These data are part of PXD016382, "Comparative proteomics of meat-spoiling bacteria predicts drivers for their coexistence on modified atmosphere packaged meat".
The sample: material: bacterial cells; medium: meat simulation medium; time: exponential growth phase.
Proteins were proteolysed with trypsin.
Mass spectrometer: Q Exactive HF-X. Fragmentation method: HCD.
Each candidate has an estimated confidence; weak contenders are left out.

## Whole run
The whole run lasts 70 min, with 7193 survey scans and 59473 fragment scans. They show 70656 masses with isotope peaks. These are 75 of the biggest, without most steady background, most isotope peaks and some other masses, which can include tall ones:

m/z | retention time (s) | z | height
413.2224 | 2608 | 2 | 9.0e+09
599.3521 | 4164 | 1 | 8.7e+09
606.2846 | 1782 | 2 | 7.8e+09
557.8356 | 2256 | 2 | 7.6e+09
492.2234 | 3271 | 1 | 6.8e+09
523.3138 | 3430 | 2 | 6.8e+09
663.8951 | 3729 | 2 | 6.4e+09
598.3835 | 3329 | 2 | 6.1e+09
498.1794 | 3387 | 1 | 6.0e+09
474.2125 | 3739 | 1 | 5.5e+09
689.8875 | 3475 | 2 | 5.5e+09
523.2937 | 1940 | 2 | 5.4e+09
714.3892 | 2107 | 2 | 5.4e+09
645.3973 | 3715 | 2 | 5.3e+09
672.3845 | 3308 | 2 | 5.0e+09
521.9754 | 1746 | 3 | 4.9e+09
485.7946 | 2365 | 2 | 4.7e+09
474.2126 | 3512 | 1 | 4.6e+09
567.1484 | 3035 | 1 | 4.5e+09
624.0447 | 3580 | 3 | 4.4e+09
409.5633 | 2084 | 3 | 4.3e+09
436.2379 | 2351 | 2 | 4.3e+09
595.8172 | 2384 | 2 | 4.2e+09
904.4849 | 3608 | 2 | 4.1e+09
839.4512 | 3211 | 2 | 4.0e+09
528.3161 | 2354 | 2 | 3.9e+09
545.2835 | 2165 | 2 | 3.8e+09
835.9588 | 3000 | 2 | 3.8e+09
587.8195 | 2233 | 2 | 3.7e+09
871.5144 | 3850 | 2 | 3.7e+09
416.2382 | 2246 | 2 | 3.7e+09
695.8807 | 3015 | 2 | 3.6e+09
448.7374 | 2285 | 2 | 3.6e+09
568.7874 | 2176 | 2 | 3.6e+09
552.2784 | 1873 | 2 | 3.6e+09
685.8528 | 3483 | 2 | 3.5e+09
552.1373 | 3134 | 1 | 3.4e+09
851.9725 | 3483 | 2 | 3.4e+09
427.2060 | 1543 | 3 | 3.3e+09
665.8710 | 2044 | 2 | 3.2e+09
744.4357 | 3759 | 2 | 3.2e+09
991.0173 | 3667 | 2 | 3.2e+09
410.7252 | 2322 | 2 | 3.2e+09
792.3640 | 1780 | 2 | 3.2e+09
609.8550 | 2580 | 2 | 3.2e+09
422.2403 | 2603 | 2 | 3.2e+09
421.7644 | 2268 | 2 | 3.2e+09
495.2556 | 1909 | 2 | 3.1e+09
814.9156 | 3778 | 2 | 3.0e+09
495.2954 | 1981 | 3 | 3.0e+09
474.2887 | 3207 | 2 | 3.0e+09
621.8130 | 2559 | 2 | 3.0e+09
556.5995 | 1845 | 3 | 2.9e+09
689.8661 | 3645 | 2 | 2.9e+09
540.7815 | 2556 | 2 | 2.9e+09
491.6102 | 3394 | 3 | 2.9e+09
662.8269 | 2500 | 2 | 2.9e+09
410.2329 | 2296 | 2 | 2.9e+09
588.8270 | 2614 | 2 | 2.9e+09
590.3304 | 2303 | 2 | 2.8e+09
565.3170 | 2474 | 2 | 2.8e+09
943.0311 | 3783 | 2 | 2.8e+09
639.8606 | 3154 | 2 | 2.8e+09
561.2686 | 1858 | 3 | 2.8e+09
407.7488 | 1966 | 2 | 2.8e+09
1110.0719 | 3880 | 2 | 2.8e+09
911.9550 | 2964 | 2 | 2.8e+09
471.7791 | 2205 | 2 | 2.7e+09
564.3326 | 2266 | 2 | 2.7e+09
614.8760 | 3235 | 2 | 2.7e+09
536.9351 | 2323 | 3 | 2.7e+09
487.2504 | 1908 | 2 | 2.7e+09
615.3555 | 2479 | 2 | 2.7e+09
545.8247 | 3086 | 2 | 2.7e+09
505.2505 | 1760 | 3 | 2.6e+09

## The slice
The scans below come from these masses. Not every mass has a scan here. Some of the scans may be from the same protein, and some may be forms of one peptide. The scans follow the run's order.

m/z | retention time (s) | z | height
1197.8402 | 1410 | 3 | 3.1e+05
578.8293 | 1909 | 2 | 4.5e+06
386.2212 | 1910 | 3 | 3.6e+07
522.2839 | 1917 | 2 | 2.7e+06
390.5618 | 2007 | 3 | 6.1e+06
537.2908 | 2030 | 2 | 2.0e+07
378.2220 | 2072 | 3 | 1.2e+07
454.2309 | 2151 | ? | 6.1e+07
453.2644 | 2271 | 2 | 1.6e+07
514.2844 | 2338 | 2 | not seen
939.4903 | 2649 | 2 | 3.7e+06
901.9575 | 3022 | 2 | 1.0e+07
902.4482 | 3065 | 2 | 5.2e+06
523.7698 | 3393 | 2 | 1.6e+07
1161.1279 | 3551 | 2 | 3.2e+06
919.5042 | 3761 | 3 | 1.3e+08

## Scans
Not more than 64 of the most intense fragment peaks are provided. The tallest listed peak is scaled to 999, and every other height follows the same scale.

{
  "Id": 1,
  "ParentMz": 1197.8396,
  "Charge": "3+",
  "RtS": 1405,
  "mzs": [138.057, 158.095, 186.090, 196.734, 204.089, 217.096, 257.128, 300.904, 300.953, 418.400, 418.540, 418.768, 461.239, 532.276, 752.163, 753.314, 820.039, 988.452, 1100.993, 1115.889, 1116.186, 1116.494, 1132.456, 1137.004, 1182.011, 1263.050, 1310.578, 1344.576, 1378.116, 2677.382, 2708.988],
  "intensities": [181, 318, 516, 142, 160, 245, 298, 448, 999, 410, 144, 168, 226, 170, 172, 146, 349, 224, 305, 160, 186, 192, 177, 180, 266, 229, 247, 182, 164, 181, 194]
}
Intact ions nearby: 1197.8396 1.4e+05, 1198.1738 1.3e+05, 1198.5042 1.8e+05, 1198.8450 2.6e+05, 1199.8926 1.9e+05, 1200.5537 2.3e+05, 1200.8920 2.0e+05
Explained peaks: none
Hits: no peptide assigned

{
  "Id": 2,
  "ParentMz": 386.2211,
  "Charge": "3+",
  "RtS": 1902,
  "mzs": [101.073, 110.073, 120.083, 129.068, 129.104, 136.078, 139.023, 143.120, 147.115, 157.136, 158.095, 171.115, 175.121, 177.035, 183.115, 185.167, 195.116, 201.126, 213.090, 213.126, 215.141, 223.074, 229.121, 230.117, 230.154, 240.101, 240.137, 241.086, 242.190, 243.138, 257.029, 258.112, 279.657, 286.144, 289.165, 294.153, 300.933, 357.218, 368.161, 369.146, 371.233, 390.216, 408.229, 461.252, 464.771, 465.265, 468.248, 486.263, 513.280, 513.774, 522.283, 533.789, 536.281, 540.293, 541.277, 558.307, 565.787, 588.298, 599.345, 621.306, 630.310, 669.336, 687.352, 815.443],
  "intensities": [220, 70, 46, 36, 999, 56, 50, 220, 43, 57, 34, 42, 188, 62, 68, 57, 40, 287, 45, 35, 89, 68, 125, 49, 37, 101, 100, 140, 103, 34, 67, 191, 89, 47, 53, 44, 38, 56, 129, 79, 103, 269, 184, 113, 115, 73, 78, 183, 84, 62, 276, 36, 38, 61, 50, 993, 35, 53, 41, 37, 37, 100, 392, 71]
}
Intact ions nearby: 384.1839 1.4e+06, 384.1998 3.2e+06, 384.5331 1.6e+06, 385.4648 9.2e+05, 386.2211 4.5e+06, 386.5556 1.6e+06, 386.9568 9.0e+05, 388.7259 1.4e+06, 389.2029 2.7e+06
Explained peaks: 175.121: y_1 +R, 289.165: y_2 +N, 390.216: y_3 +T, 461.252: y_4 +A, 558.307: y_5 +P, 279.657: y_5^2+, 687.352: y_6 +E, 815.443: y_7 +K, 408.229: y_7^2+, 464.771: y_8^2+ +L, 522.283: y_9^2+ +D, 229.121: b_2 +ID, 599.345: b_5 +LKE, 158.095: y_1-NH3, 540.293: y_5-H2O, 541.277: y_5-NH3, 669.336: y_6-H2O, 513.280: y_9-H2O^2+, 513.774: y_9-NH3^2+, 201.126: a_2, 242.190: internal LK, 357.218: internal DLK, 371.233: internal LKE, 486.263: internal DLKE
Hits: {"IDLKEPATNR": 0.99}

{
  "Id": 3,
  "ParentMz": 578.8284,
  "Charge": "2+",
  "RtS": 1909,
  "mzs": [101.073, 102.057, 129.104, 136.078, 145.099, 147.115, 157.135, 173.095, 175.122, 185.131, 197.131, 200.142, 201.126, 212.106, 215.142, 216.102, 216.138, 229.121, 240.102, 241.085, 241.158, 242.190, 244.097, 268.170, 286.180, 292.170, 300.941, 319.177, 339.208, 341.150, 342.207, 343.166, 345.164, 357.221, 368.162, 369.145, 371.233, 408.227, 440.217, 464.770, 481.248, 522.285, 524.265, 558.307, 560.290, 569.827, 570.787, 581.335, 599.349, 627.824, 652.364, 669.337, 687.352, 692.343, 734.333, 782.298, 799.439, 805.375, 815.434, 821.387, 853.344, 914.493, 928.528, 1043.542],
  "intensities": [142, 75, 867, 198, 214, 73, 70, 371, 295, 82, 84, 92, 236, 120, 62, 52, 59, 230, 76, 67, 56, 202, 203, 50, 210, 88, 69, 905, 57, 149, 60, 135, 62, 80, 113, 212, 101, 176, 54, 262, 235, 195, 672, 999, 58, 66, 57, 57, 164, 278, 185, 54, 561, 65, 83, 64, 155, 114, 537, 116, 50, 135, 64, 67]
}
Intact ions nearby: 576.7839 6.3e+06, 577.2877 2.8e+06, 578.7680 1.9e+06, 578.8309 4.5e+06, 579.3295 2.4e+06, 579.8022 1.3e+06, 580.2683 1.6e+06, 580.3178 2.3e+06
Same neutral mass as scan 2, at another charge and at about the same time. Shared peaks include scan 2's b_2, b_5, y_1, y_5, y_6, y_7^2+, y_8^2+ and y_9^2+.
Explained peaks: 175.122: y_1 +R, 558.307: y_5, 687.352: y_6 +E, 408.227: y_7^2+ +K, 928.528: y_8 +L, 464.770: y_8^2+, 522.285: y_9^2+ +D, 229.121: b_2 +ID, 342.207: b_3 +L, 599.349: b_5 +KE, 669.337: y_6-H2O, 581.335: b_5-H2O, 201.126: a_2, 569.827: p-H2O^2+, 357.221: internal DLK, 371.233: internal LKE, 102.057: imm. E
Hits: {"IDLKEPATNR": 0.99}

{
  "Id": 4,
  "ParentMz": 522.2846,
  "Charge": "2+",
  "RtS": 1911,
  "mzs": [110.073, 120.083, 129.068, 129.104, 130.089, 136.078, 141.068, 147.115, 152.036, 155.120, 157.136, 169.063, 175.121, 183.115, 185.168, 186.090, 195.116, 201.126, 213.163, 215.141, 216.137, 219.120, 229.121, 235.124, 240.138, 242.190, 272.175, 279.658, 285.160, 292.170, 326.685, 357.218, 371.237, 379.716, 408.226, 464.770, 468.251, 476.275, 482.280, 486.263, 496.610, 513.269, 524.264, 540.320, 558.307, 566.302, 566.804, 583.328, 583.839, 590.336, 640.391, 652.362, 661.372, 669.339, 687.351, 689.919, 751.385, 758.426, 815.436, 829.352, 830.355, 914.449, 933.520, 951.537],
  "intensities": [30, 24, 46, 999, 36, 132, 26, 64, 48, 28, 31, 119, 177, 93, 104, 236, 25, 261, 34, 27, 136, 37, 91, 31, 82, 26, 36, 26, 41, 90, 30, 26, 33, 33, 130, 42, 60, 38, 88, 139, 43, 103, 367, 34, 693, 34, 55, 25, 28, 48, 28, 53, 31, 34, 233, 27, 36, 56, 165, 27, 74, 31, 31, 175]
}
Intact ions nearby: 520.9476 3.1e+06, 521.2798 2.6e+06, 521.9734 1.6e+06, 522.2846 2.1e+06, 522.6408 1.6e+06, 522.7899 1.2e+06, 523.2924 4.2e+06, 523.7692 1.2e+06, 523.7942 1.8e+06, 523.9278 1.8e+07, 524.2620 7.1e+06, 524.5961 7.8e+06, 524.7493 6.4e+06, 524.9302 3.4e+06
Relative to scan 2, the neutral mass is about 113.09 Da lighter. Shared peaks include that scan's y_1, y_5, y_5^2+, y_6, y_7^2+ and y_8^2+. Shifted by that mass: scan 2's b_5 to 486.263 (b_4 here).
Explained peaks: 175.121: y_1 +R, 558.307: y_5, 279.658: y_5^2+, 687.351: y_6 +E, 408.226: y_7^2+ +K, 464.770: y_8^2+ +L, 229.121: b_2 +DL, 357.218: b_3 +K, 486.263: b_4 +E, 669.339: y_6-H2O, 468.251: b_4-H2O, 235.124: b_4-NH3^2+, 201.126: a_2, 371.237: internal LKE
Hits: {"DLKEPATNR": 0.99}

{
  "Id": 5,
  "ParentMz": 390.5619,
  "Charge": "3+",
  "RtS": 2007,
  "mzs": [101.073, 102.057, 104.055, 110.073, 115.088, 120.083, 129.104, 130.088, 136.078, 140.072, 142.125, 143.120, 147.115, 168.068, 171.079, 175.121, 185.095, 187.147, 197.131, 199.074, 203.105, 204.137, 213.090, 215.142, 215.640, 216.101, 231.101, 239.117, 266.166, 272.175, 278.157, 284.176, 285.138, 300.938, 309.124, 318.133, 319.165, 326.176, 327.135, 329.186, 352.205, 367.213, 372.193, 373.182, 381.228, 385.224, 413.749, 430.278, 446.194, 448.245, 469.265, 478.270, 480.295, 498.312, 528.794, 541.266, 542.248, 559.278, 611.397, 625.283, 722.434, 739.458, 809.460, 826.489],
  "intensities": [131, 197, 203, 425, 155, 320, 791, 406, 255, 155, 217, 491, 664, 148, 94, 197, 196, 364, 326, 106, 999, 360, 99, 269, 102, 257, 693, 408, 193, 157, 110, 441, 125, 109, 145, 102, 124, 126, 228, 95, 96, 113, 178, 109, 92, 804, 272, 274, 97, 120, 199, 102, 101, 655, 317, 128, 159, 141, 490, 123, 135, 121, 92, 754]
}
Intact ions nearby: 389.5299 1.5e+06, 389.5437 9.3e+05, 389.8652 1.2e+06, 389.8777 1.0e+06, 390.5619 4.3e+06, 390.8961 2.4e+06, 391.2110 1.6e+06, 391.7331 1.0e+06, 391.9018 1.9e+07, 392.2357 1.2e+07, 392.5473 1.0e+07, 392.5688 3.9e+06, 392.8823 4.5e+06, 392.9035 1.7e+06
Explained peaks: 147.115: y_1 +K, 204.137: y_2 +G, 826.489: y_7, 413.749: y_7^2+, 478.270: y_8^2+ +E, 215.142: b_2 +TL, 129.104: y_1-H2O, 130.088: y_1-NH3, 809.460: y_7-NH3, 469.265: y_8-H2O^2+, 197.131: b_2-H2O, 326.176: b_3-H2O, 187.147: a_2, 102.057: imm. E, 120.083: imm. F, 136.078: imm. Y
Hits: {"TLEYFAKLGK": 0.60}

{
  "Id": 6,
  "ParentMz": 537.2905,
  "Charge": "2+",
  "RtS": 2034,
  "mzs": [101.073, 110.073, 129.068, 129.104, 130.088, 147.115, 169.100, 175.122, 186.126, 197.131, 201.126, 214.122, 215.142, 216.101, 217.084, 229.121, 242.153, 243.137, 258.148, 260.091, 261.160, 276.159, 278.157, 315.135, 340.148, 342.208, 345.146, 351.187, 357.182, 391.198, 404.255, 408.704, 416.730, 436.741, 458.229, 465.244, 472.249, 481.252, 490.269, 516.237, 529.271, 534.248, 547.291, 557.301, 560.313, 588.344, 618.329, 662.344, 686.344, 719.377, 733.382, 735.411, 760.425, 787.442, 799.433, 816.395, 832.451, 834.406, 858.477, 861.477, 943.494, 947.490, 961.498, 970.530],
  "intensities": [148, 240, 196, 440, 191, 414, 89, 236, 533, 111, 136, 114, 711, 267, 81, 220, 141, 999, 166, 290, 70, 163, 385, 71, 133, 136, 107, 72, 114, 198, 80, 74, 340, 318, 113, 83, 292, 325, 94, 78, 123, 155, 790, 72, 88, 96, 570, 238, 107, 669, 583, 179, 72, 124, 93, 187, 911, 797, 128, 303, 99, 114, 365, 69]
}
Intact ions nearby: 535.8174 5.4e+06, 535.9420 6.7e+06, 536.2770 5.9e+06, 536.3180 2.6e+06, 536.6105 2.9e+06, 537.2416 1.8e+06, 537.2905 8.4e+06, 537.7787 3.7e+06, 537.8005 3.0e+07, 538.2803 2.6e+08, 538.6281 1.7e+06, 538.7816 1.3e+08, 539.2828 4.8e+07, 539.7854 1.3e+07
Explained peaks: 147.115: y_1 +K, 261.160: y_2 +N, 560.313: y_5 +DLA, 787.442: y_8 +GGI, 858.477: y_9 +A, 216.101: b_2 +TN, 129.104: y_1-H2O, 130.088: y_1-NH3
Hits: {"TNAGGIDLANK": 0.90}
Further peaks fit a co-eluting peptide: GALDTAGVTDR, 2+, precursor 538.28. Ions: 129.068: b_2, 175.122: y_1, 242.153: b_3, 357.182: b_4, 391.198: y_3, 458.229: b_5, 490.269: y_4, 529.271: b_6, 547.291: y_5, 618.329: y_6, 719.377: y_7, 834.406: y_8, 947.490: y_9

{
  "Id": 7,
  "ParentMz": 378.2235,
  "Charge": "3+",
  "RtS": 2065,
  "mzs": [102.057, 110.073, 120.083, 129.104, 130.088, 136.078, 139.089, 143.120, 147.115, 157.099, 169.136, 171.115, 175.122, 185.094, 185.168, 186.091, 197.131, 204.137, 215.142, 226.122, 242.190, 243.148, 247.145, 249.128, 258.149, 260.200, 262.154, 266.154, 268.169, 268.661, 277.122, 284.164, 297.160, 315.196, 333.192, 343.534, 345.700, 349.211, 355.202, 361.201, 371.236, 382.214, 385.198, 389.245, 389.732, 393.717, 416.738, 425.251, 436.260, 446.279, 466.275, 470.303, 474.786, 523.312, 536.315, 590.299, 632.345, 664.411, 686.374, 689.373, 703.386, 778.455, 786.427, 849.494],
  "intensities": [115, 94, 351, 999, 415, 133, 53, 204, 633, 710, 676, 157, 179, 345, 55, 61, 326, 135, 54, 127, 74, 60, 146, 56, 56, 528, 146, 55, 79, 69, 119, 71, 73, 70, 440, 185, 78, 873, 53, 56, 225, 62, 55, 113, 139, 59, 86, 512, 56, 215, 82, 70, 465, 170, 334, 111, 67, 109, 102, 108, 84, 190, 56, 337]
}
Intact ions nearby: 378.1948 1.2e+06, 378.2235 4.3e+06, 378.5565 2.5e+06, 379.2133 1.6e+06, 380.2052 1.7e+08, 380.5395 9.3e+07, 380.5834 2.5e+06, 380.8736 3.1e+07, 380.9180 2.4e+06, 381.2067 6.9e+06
Explained peaks: 147.115: y_1 +K, 260.200: y_2 +I, 389.245: y_3 +E, 536.315: y_4 +F, 268.661: y_4^2+, 664.411: y_5 +K, 778.455: y_6 +N, 389.732: y_6^2+, 849.494: y_7 +A, 425.251: y_7^2+, 474.786: y_8^2+ +V, 523.312: y_9^2+ +P, 349.211: y_9^3+, 185.094: b_2 +SP, 284.164: b_3 +V, 355.202: b_4 +A, 129.104: y_1-H2O, 130.088: y_1-NH3, 242.190: y_2-H2O, 371.236: y_3-H2O, 416.738: y_7-NH3^2+, 466.275: y_8-NH3^2+, 266.154: b_3-H2O, 157.099: a_2, 143.120: internal VA-CO, 169.136: internal PV-CO, 171.115: internal VA, 186.091: internal AN, 197.131: internal PV, 243.148: internal NK, 249.128: internal FE-CO, 268.169: internal PVA, 277.122: internal FE, 382.214: internal PVAN, 102.057: imm. E, 120.083: imm. F
Hits: {"SPVANKFEIK": 0.99}

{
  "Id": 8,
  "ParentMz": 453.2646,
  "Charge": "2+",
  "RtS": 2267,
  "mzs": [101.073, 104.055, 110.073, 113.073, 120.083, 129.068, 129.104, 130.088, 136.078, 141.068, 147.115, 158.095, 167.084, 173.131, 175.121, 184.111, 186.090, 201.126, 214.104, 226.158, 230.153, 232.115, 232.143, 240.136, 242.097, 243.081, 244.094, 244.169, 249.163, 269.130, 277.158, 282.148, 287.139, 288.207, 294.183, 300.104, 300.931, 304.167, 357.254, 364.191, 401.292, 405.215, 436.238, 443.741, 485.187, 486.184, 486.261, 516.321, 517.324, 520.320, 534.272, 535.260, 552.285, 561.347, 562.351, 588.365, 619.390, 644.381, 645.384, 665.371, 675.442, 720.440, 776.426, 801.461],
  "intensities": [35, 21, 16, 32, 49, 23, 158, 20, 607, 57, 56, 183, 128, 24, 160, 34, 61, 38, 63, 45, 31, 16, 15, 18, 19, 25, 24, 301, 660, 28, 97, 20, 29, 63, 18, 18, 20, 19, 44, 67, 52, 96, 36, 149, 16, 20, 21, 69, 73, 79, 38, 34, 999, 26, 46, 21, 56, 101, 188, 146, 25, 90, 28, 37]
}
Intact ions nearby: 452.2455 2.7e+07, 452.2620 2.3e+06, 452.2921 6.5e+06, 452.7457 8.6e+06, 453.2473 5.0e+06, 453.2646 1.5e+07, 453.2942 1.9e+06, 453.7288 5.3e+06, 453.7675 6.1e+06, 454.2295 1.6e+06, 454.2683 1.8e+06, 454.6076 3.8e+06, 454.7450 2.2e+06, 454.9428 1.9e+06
Explained peaks: 147.115: y_1 +K, 244.169: y_2 +P, 357.254: y_3 +L, 520.320: y_4 +Y, 619.390: y_5 +V, 720.440: y_6 +T, 186.090: b_2 +NA, 287.139: b_3 +T, 129.104: y_1-H2O, 130.088: y_1-NH3, 226.158: y_2-H2O, 269.130: b_3-H2O, 158.095: a_2, 364.191: internal TVY, 136.078: imm. Y
Hits: {"NATVYLPK": 0.99}

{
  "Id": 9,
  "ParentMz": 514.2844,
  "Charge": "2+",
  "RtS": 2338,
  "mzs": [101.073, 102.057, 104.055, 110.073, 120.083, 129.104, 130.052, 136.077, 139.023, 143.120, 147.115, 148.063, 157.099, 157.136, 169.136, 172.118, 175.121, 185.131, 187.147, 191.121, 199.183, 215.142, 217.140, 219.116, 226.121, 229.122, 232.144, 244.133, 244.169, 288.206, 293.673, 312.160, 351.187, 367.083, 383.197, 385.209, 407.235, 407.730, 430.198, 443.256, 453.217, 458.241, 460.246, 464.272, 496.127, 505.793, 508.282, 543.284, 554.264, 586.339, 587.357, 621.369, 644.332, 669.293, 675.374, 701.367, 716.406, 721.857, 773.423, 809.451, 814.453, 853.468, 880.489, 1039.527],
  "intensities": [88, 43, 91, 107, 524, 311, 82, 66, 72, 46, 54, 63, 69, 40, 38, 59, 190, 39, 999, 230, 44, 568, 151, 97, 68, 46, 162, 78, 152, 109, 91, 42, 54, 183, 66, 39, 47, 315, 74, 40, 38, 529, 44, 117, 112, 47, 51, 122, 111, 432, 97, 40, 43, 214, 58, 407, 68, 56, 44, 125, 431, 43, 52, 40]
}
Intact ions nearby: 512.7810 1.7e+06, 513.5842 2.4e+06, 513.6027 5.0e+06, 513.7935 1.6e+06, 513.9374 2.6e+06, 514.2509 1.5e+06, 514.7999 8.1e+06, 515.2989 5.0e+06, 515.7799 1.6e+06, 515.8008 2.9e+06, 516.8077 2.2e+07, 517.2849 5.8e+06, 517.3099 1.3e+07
Explained peaks: 147.115: y_1 +K, 244.169: y_2 +P, 407.235: y_3 +Y, 508.282: y_4 +T, 621.369: y_5 +I, 809.451: y_7 +ST, 880.489: y_8 +A, 219.116: b_2 +FA, 129.104: y_1-H2O, 191.121: a_2, 120.083: imm. F, 136.077: imm. Y
Hits: {"FASTITYPK": 0.95}

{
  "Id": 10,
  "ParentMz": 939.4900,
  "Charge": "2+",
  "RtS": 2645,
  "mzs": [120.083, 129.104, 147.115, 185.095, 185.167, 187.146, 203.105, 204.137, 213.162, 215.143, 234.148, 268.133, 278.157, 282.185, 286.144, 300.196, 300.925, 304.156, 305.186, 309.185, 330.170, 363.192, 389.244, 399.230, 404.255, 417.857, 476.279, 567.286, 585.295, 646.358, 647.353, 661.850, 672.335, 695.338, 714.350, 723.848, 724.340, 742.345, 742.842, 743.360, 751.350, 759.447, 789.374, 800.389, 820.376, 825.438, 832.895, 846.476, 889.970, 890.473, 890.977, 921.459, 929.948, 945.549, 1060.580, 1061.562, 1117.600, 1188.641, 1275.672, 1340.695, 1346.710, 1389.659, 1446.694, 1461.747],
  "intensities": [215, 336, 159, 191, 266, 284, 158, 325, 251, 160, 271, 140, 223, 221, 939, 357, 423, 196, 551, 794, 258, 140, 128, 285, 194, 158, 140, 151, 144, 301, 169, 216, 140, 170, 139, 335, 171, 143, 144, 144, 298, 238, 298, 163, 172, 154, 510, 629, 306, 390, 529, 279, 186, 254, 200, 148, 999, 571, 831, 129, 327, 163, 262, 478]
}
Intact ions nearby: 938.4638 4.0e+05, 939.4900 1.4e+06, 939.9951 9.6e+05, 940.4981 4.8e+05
Explained peaks: 147.115: y_1 +K, 204.137: y_2 +G, 305.186: y_3 +T, 404.255: y_4 +V, 646.358: y_6 +NQ, 759.447: y_7 +L, 846.476: y_8 +S, 945.549: y_9 +V, 1060.580: y_10 +D, 1117.600: y_11 +G, 1188.641: y_12 +A, 1275.672: y_13 +S, 1346.710: y_14 +A, 1461.747: y_15 +D, 203.105: b_2 +TT, 304.156: b_3 +T, 129.104: y_1-H2O, 185.095: b_2-H2O, 286.144: b_3-H2O, 399.230: b_4-H2O, 585.295: b_6-H2O, 672.335: b_7-H2O, 800.389: b_9-H2O, 187.146: internal TI-CO, 215.143: internal TI, 282.185: internal VSL-H2O, 300.196: internal VSL, 330.170: internal TID
Hits: {"TTTIDASAGDVSLNQVTGK": 0.99}

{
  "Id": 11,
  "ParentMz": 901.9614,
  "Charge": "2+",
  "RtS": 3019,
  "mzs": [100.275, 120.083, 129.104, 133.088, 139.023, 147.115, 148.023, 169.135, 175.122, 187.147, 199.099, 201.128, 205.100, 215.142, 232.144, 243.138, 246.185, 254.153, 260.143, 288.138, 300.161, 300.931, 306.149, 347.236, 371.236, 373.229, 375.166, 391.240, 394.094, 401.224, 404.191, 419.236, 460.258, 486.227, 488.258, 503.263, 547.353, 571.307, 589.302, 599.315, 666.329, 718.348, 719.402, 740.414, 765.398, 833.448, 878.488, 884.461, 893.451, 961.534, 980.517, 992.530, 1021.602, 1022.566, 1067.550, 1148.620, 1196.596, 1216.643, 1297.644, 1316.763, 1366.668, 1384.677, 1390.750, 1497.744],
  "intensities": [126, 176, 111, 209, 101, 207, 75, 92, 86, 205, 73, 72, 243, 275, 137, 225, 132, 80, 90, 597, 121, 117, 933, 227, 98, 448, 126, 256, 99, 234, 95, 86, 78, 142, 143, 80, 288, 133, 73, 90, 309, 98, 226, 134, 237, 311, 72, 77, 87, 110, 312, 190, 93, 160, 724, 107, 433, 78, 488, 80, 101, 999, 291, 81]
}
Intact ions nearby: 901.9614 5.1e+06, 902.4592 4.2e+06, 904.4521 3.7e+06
Explained peaks: 147.115: y_1 +K, 246.185: y_2 +V, 347.236: y_3 +T, 547.353: y_5 +SL, 719.402: y_7 +GD, 833.448: y_8 +N, 980.517: y_9 +F, 1067.550: y_10 +S, 1196.596: y_11 +E, 1297.644: y_12 +T, 1384.677: y_13 +S, 205.100: b_2 +FG, 306.149: b_3 +T, 419.236: b_4 +I, 129.104: y_1-H2O, 1366.668: y_13-H2O, 288.138: b_3-H2O, 401.224: b_4-H2O, 488.258: b_5-H2O, 589.302: b_6-H2O, 718.348: b_7-H2O, 391.240: a_4, 187.147: internal TI-CO, 201.128: internal IS, 215.142: internal TI, 120.083: imm. F
Hits: {"FGTISTESFNGDSLTVK": 0.99}

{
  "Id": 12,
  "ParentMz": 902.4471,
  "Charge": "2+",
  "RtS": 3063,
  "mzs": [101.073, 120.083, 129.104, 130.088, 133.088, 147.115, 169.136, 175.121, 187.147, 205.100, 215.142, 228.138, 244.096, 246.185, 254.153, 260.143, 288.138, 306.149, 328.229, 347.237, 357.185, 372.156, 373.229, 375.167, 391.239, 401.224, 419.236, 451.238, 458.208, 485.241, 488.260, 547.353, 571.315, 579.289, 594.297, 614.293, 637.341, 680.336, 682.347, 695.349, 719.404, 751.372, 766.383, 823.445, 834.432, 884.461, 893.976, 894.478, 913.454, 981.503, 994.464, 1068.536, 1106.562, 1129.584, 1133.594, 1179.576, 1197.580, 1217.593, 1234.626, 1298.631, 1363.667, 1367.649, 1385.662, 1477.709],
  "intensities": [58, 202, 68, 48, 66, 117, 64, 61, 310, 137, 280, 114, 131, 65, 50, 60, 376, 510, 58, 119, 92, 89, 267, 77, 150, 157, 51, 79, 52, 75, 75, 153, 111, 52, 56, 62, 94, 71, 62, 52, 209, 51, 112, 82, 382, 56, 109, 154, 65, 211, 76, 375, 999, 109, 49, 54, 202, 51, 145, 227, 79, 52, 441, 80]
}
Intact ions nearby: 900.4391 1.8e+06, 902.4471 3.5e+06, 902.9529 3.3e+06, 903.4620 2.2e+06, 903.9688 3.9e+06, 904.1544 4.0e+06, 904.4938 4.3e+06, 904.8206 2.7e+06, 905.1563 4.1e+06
Relative to scan 11, the neutral mass is about 0.97 Da heavier. Recurring here: that scan's b_2, b_3, b_4, y_1, y_2, y_3, y_5 and y_7. Shifted by that mass: that scan's y_8 to 834.432, y_9 to 981.503, y_10 to 1068.536, y_11 to 1197.580, y_12 to 1298.631.
Explained peaks: 147.115: y_1 +K, 246.185: y_2 +V, 347.237: y_3 +T, 547.353: y_5 +SL, 719.404: y_7 +GD, 834.432: y_8 +N(+0.98), 981.503: y_9 +F, 1068.536: y_10 +S, 1197.580: y_11 +E, 1298.631: y_12 +T, 1385.662: y_13 +S, 205.100: b_2 +FG, 306.149: b_3 +T, 419.236: b_4 +I, 129.104: y_1-H2O, 130.088: y_1-NH3, 1179.576: y_11-H2O, 1367.649: y_13-H2O, 288.138: b_3-H2O, 401.224: b_4-H2O, 488.260: b_5-H2O, 391.239: a_4, 187.147: internal TI-CO, 215.142: internal TI, 120.083: imm. F
Hits: {"FGTISTESFN(+0.98)GDSLTVK": 0.99}

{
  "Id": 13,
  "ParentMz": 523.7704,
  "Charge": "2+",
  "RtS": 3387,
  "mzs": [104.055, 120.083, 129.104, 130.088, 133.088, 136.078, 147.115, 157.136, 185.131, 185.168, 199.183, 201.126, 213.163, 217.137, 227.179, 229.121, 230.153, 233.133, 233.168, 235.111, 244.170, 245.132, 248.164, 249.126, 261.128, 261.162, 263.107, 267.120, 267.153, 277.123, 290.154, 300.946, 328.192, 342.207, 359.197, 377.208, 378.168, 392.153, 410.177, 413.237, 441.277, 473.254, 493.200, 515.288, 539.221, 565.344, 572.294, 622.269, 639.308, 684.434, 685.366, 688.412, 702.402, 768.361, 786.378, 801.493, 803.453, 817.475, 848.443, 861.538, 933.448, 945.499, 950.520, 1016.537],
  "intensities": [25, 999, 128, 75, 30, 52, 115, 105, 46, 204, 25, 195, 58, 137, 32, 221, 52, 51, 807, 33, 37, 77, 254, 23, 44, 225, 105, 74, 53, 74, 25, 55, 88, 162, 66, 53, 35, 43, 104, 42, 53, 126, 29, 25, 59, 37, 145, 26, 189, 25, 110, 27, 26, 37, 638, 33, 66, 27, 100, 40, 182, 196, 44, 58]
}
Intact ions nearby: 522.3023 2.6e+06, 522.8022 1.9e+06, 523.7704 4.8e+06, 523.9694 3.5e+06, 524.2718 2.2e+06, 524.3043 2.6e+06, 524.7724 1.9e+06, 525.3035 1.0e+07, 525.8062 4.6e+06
Explained peaks: 147.115: y_1 +K, 248.164: y_2 +T, 377.208: y_3 +E, 639.308: y_5 +DF, 786.378: y_6 +F, 933.448: y_7 +F, 261.162: b_2 +LF, 129.104: y_1-H2O, 130.088: y_1-NH3, 230.153: y_2-H2O, 359.197: y_3-H2O, 768.361: y_6-H2O, 233.168: a_2, 235.111: internal FD-CO, 249.126: internal FE-CO, 263.107: internal FD, 277.123: internal FE, 378.168: internal FET, 392.153: internal DFE, 410.177: internal FFD, 493.200: internal DFET, 539.221: internal FDFE, 120.083: imm. F
Hits: {"LFFDFETK": 0.99}

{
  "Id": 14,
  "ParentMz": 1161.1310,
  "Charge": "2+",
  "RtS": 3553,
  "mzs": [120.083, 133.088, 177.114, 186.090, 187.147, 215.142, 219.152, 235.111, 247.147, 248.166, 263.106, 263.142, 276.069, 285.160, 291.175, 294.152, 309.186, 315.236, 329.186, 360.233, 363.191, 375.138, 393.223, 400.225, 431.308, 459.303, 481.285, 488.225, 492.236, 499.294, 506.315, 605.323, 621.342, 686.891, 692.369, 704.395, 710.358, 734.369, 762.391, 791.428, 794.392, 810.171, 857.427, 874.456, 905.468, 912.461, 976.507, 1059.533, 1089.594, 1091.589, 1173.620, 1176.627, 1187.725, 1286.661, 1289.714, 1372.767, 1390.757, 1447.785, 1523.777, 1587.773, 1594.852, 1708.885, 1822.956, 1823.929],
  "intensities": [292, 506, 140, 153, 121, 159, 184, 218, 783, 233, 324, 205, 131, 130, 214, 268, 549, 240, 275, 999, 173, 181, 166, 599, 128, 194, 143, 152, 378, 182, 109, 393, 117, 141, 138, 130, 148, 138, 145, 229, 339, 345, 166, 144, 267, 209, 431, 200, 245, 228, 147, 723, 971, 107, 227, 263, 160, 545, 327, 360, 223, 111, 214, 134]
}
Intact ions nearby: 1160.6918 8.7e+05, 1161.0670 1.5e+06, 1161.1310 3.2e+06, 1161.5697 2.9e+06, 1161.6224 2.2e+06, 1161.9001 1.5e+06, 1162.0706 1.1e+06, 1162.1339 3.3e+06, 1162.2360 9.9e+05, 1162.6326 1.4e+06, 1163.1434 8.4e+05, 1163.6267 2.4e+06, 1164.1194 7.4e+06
Explained peaks: 248.166: y_2 +TK, 363.191: y_3 +D, 492.236: y_4 +E, 605.323: y_5 +I, 704.395: y_6 +V, 791.428: y_7 +S, 905.468: y_8 +N, 976.507: y_9 +A, 1089.594: y_10 +L, 1176.627: y_11 +S, 1289.714: y_12 +I, 1390.757: y_13 +T, 1447.785: y_14 +G, 1594.852: y_15 +F, 1708.885: y_16 +N, 1822.956: y_17 +N, 215.142: b_2 +TL, 329.186: b_3 +N, 400.225: b_4 +A, 499.294: b_5 +V, 874.456: b_8 +NNF, 481.285: b_5-H2O, 710.358: b_7-NH3, 857.427: b_8-NH3, 187.147: a_2, 285.160: internal NAV, 120.083: imm. F
Hits: {"TLNAVNNFGTISLANSVIEDTK": 0.90}

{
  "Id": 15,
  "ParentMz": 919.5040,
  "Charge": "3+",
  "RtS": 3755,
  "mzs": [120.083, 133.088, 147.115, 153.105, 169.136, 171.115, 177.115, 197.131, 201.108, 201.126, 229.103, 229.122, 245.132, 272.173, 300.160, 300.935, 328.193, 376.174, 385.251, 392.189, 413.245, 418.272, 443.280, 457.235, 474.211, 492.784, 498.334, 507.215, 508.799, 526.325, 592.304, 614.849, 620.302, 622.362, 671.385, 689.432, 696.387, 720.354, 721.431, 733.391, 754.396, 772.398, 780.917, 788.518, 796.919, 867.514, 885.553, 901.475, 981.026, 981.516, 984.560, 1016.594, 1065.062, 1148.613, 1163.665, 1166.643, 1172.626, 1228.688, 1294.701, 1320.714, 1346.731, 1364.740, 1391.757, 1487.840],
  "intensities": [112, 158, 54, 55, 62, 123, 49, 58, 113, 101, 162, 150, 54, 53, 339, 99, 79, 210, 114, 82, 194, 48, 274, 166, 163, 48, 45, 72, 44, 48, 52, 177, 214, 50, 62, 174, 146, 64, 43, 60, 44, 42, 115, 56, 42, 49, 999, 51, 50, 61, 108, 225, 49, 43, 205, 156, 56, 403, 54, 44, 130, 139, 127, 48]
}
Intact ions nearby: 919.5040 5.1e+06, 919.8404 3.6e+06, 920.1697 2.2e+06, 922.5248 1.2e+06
Explained peaks: none
Hits: not identified

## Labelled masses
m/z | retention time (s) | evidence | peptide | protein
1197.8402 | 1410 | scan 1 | no label | -
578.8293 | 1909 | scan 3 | IDLKEPATNR | DUF4097 domain-containing protein (A0A7Z8D0L7)
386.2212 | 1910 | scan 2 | IDLKEPATNR | DUF4097 domain-containing protein (A0A7Z8D0L7)
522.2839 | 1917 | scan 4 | DLKEPATNR | DUF4097 domain-containing protein (A0A7Z8D0L7)
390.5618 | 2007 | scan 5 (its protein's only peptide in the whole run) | TLEYFAKLGK (uncertain) | gap, if the peptide is right (rests on one peptide)
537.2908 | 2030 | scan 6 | TNAGGIDLANK | DUF4097 domain-containing protein (A0A7Z8D0L7)
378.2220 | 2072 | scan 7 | SPVANKFEIK | DUF4097 domain-containing protein (A0A7Z8D0L7)
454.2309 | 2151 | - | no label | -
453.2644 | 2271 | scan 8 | NATVYLPK | DUF4097 domain-containing protein (A0A7Z8D0L7)
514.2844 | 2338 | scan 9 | FASTITYPK | DUF4097 domain-containing protein (A0A7Z8D0L7)
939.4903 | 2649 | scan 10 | TTTIDASAGDVSLNQVTGK | DUF4097 domain-containing protein (A0A7Z8D0L7)
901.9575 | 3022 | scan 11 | FGTISTESFNGDSLTVK | DUF4097 domain-containing protein (A0A7Z8D0L7)
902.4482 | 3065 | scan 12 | FGTISTESFN(+0.98)GDSLTVK | DUF4097 domain-containing protein (A0A7Z8D0L7)
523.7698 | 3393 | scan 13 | LFFDFETK | DUF4097 domain-containing protein (A0A7Z8D0L7)
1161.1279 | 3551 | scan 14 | TLNAVNNFGTISLANSVIEDTK | DUF4097 domain-containing protein (A0A7Z8D0L7)
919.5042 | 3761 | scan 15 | no label | -

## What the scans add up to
- Scans 2, 3, 4, 6, 7, 8, 9, 10, 11, 12, 13 and 14: 10 peptides of DUF4097 domain-containing protein (CKN69_02185, A0A7Z8D0L7). These scans cover residues 36-44, 92-101, 111-120, 125-140, 151-167, 182-203, 220-238 and 243-253 of its 355 residues.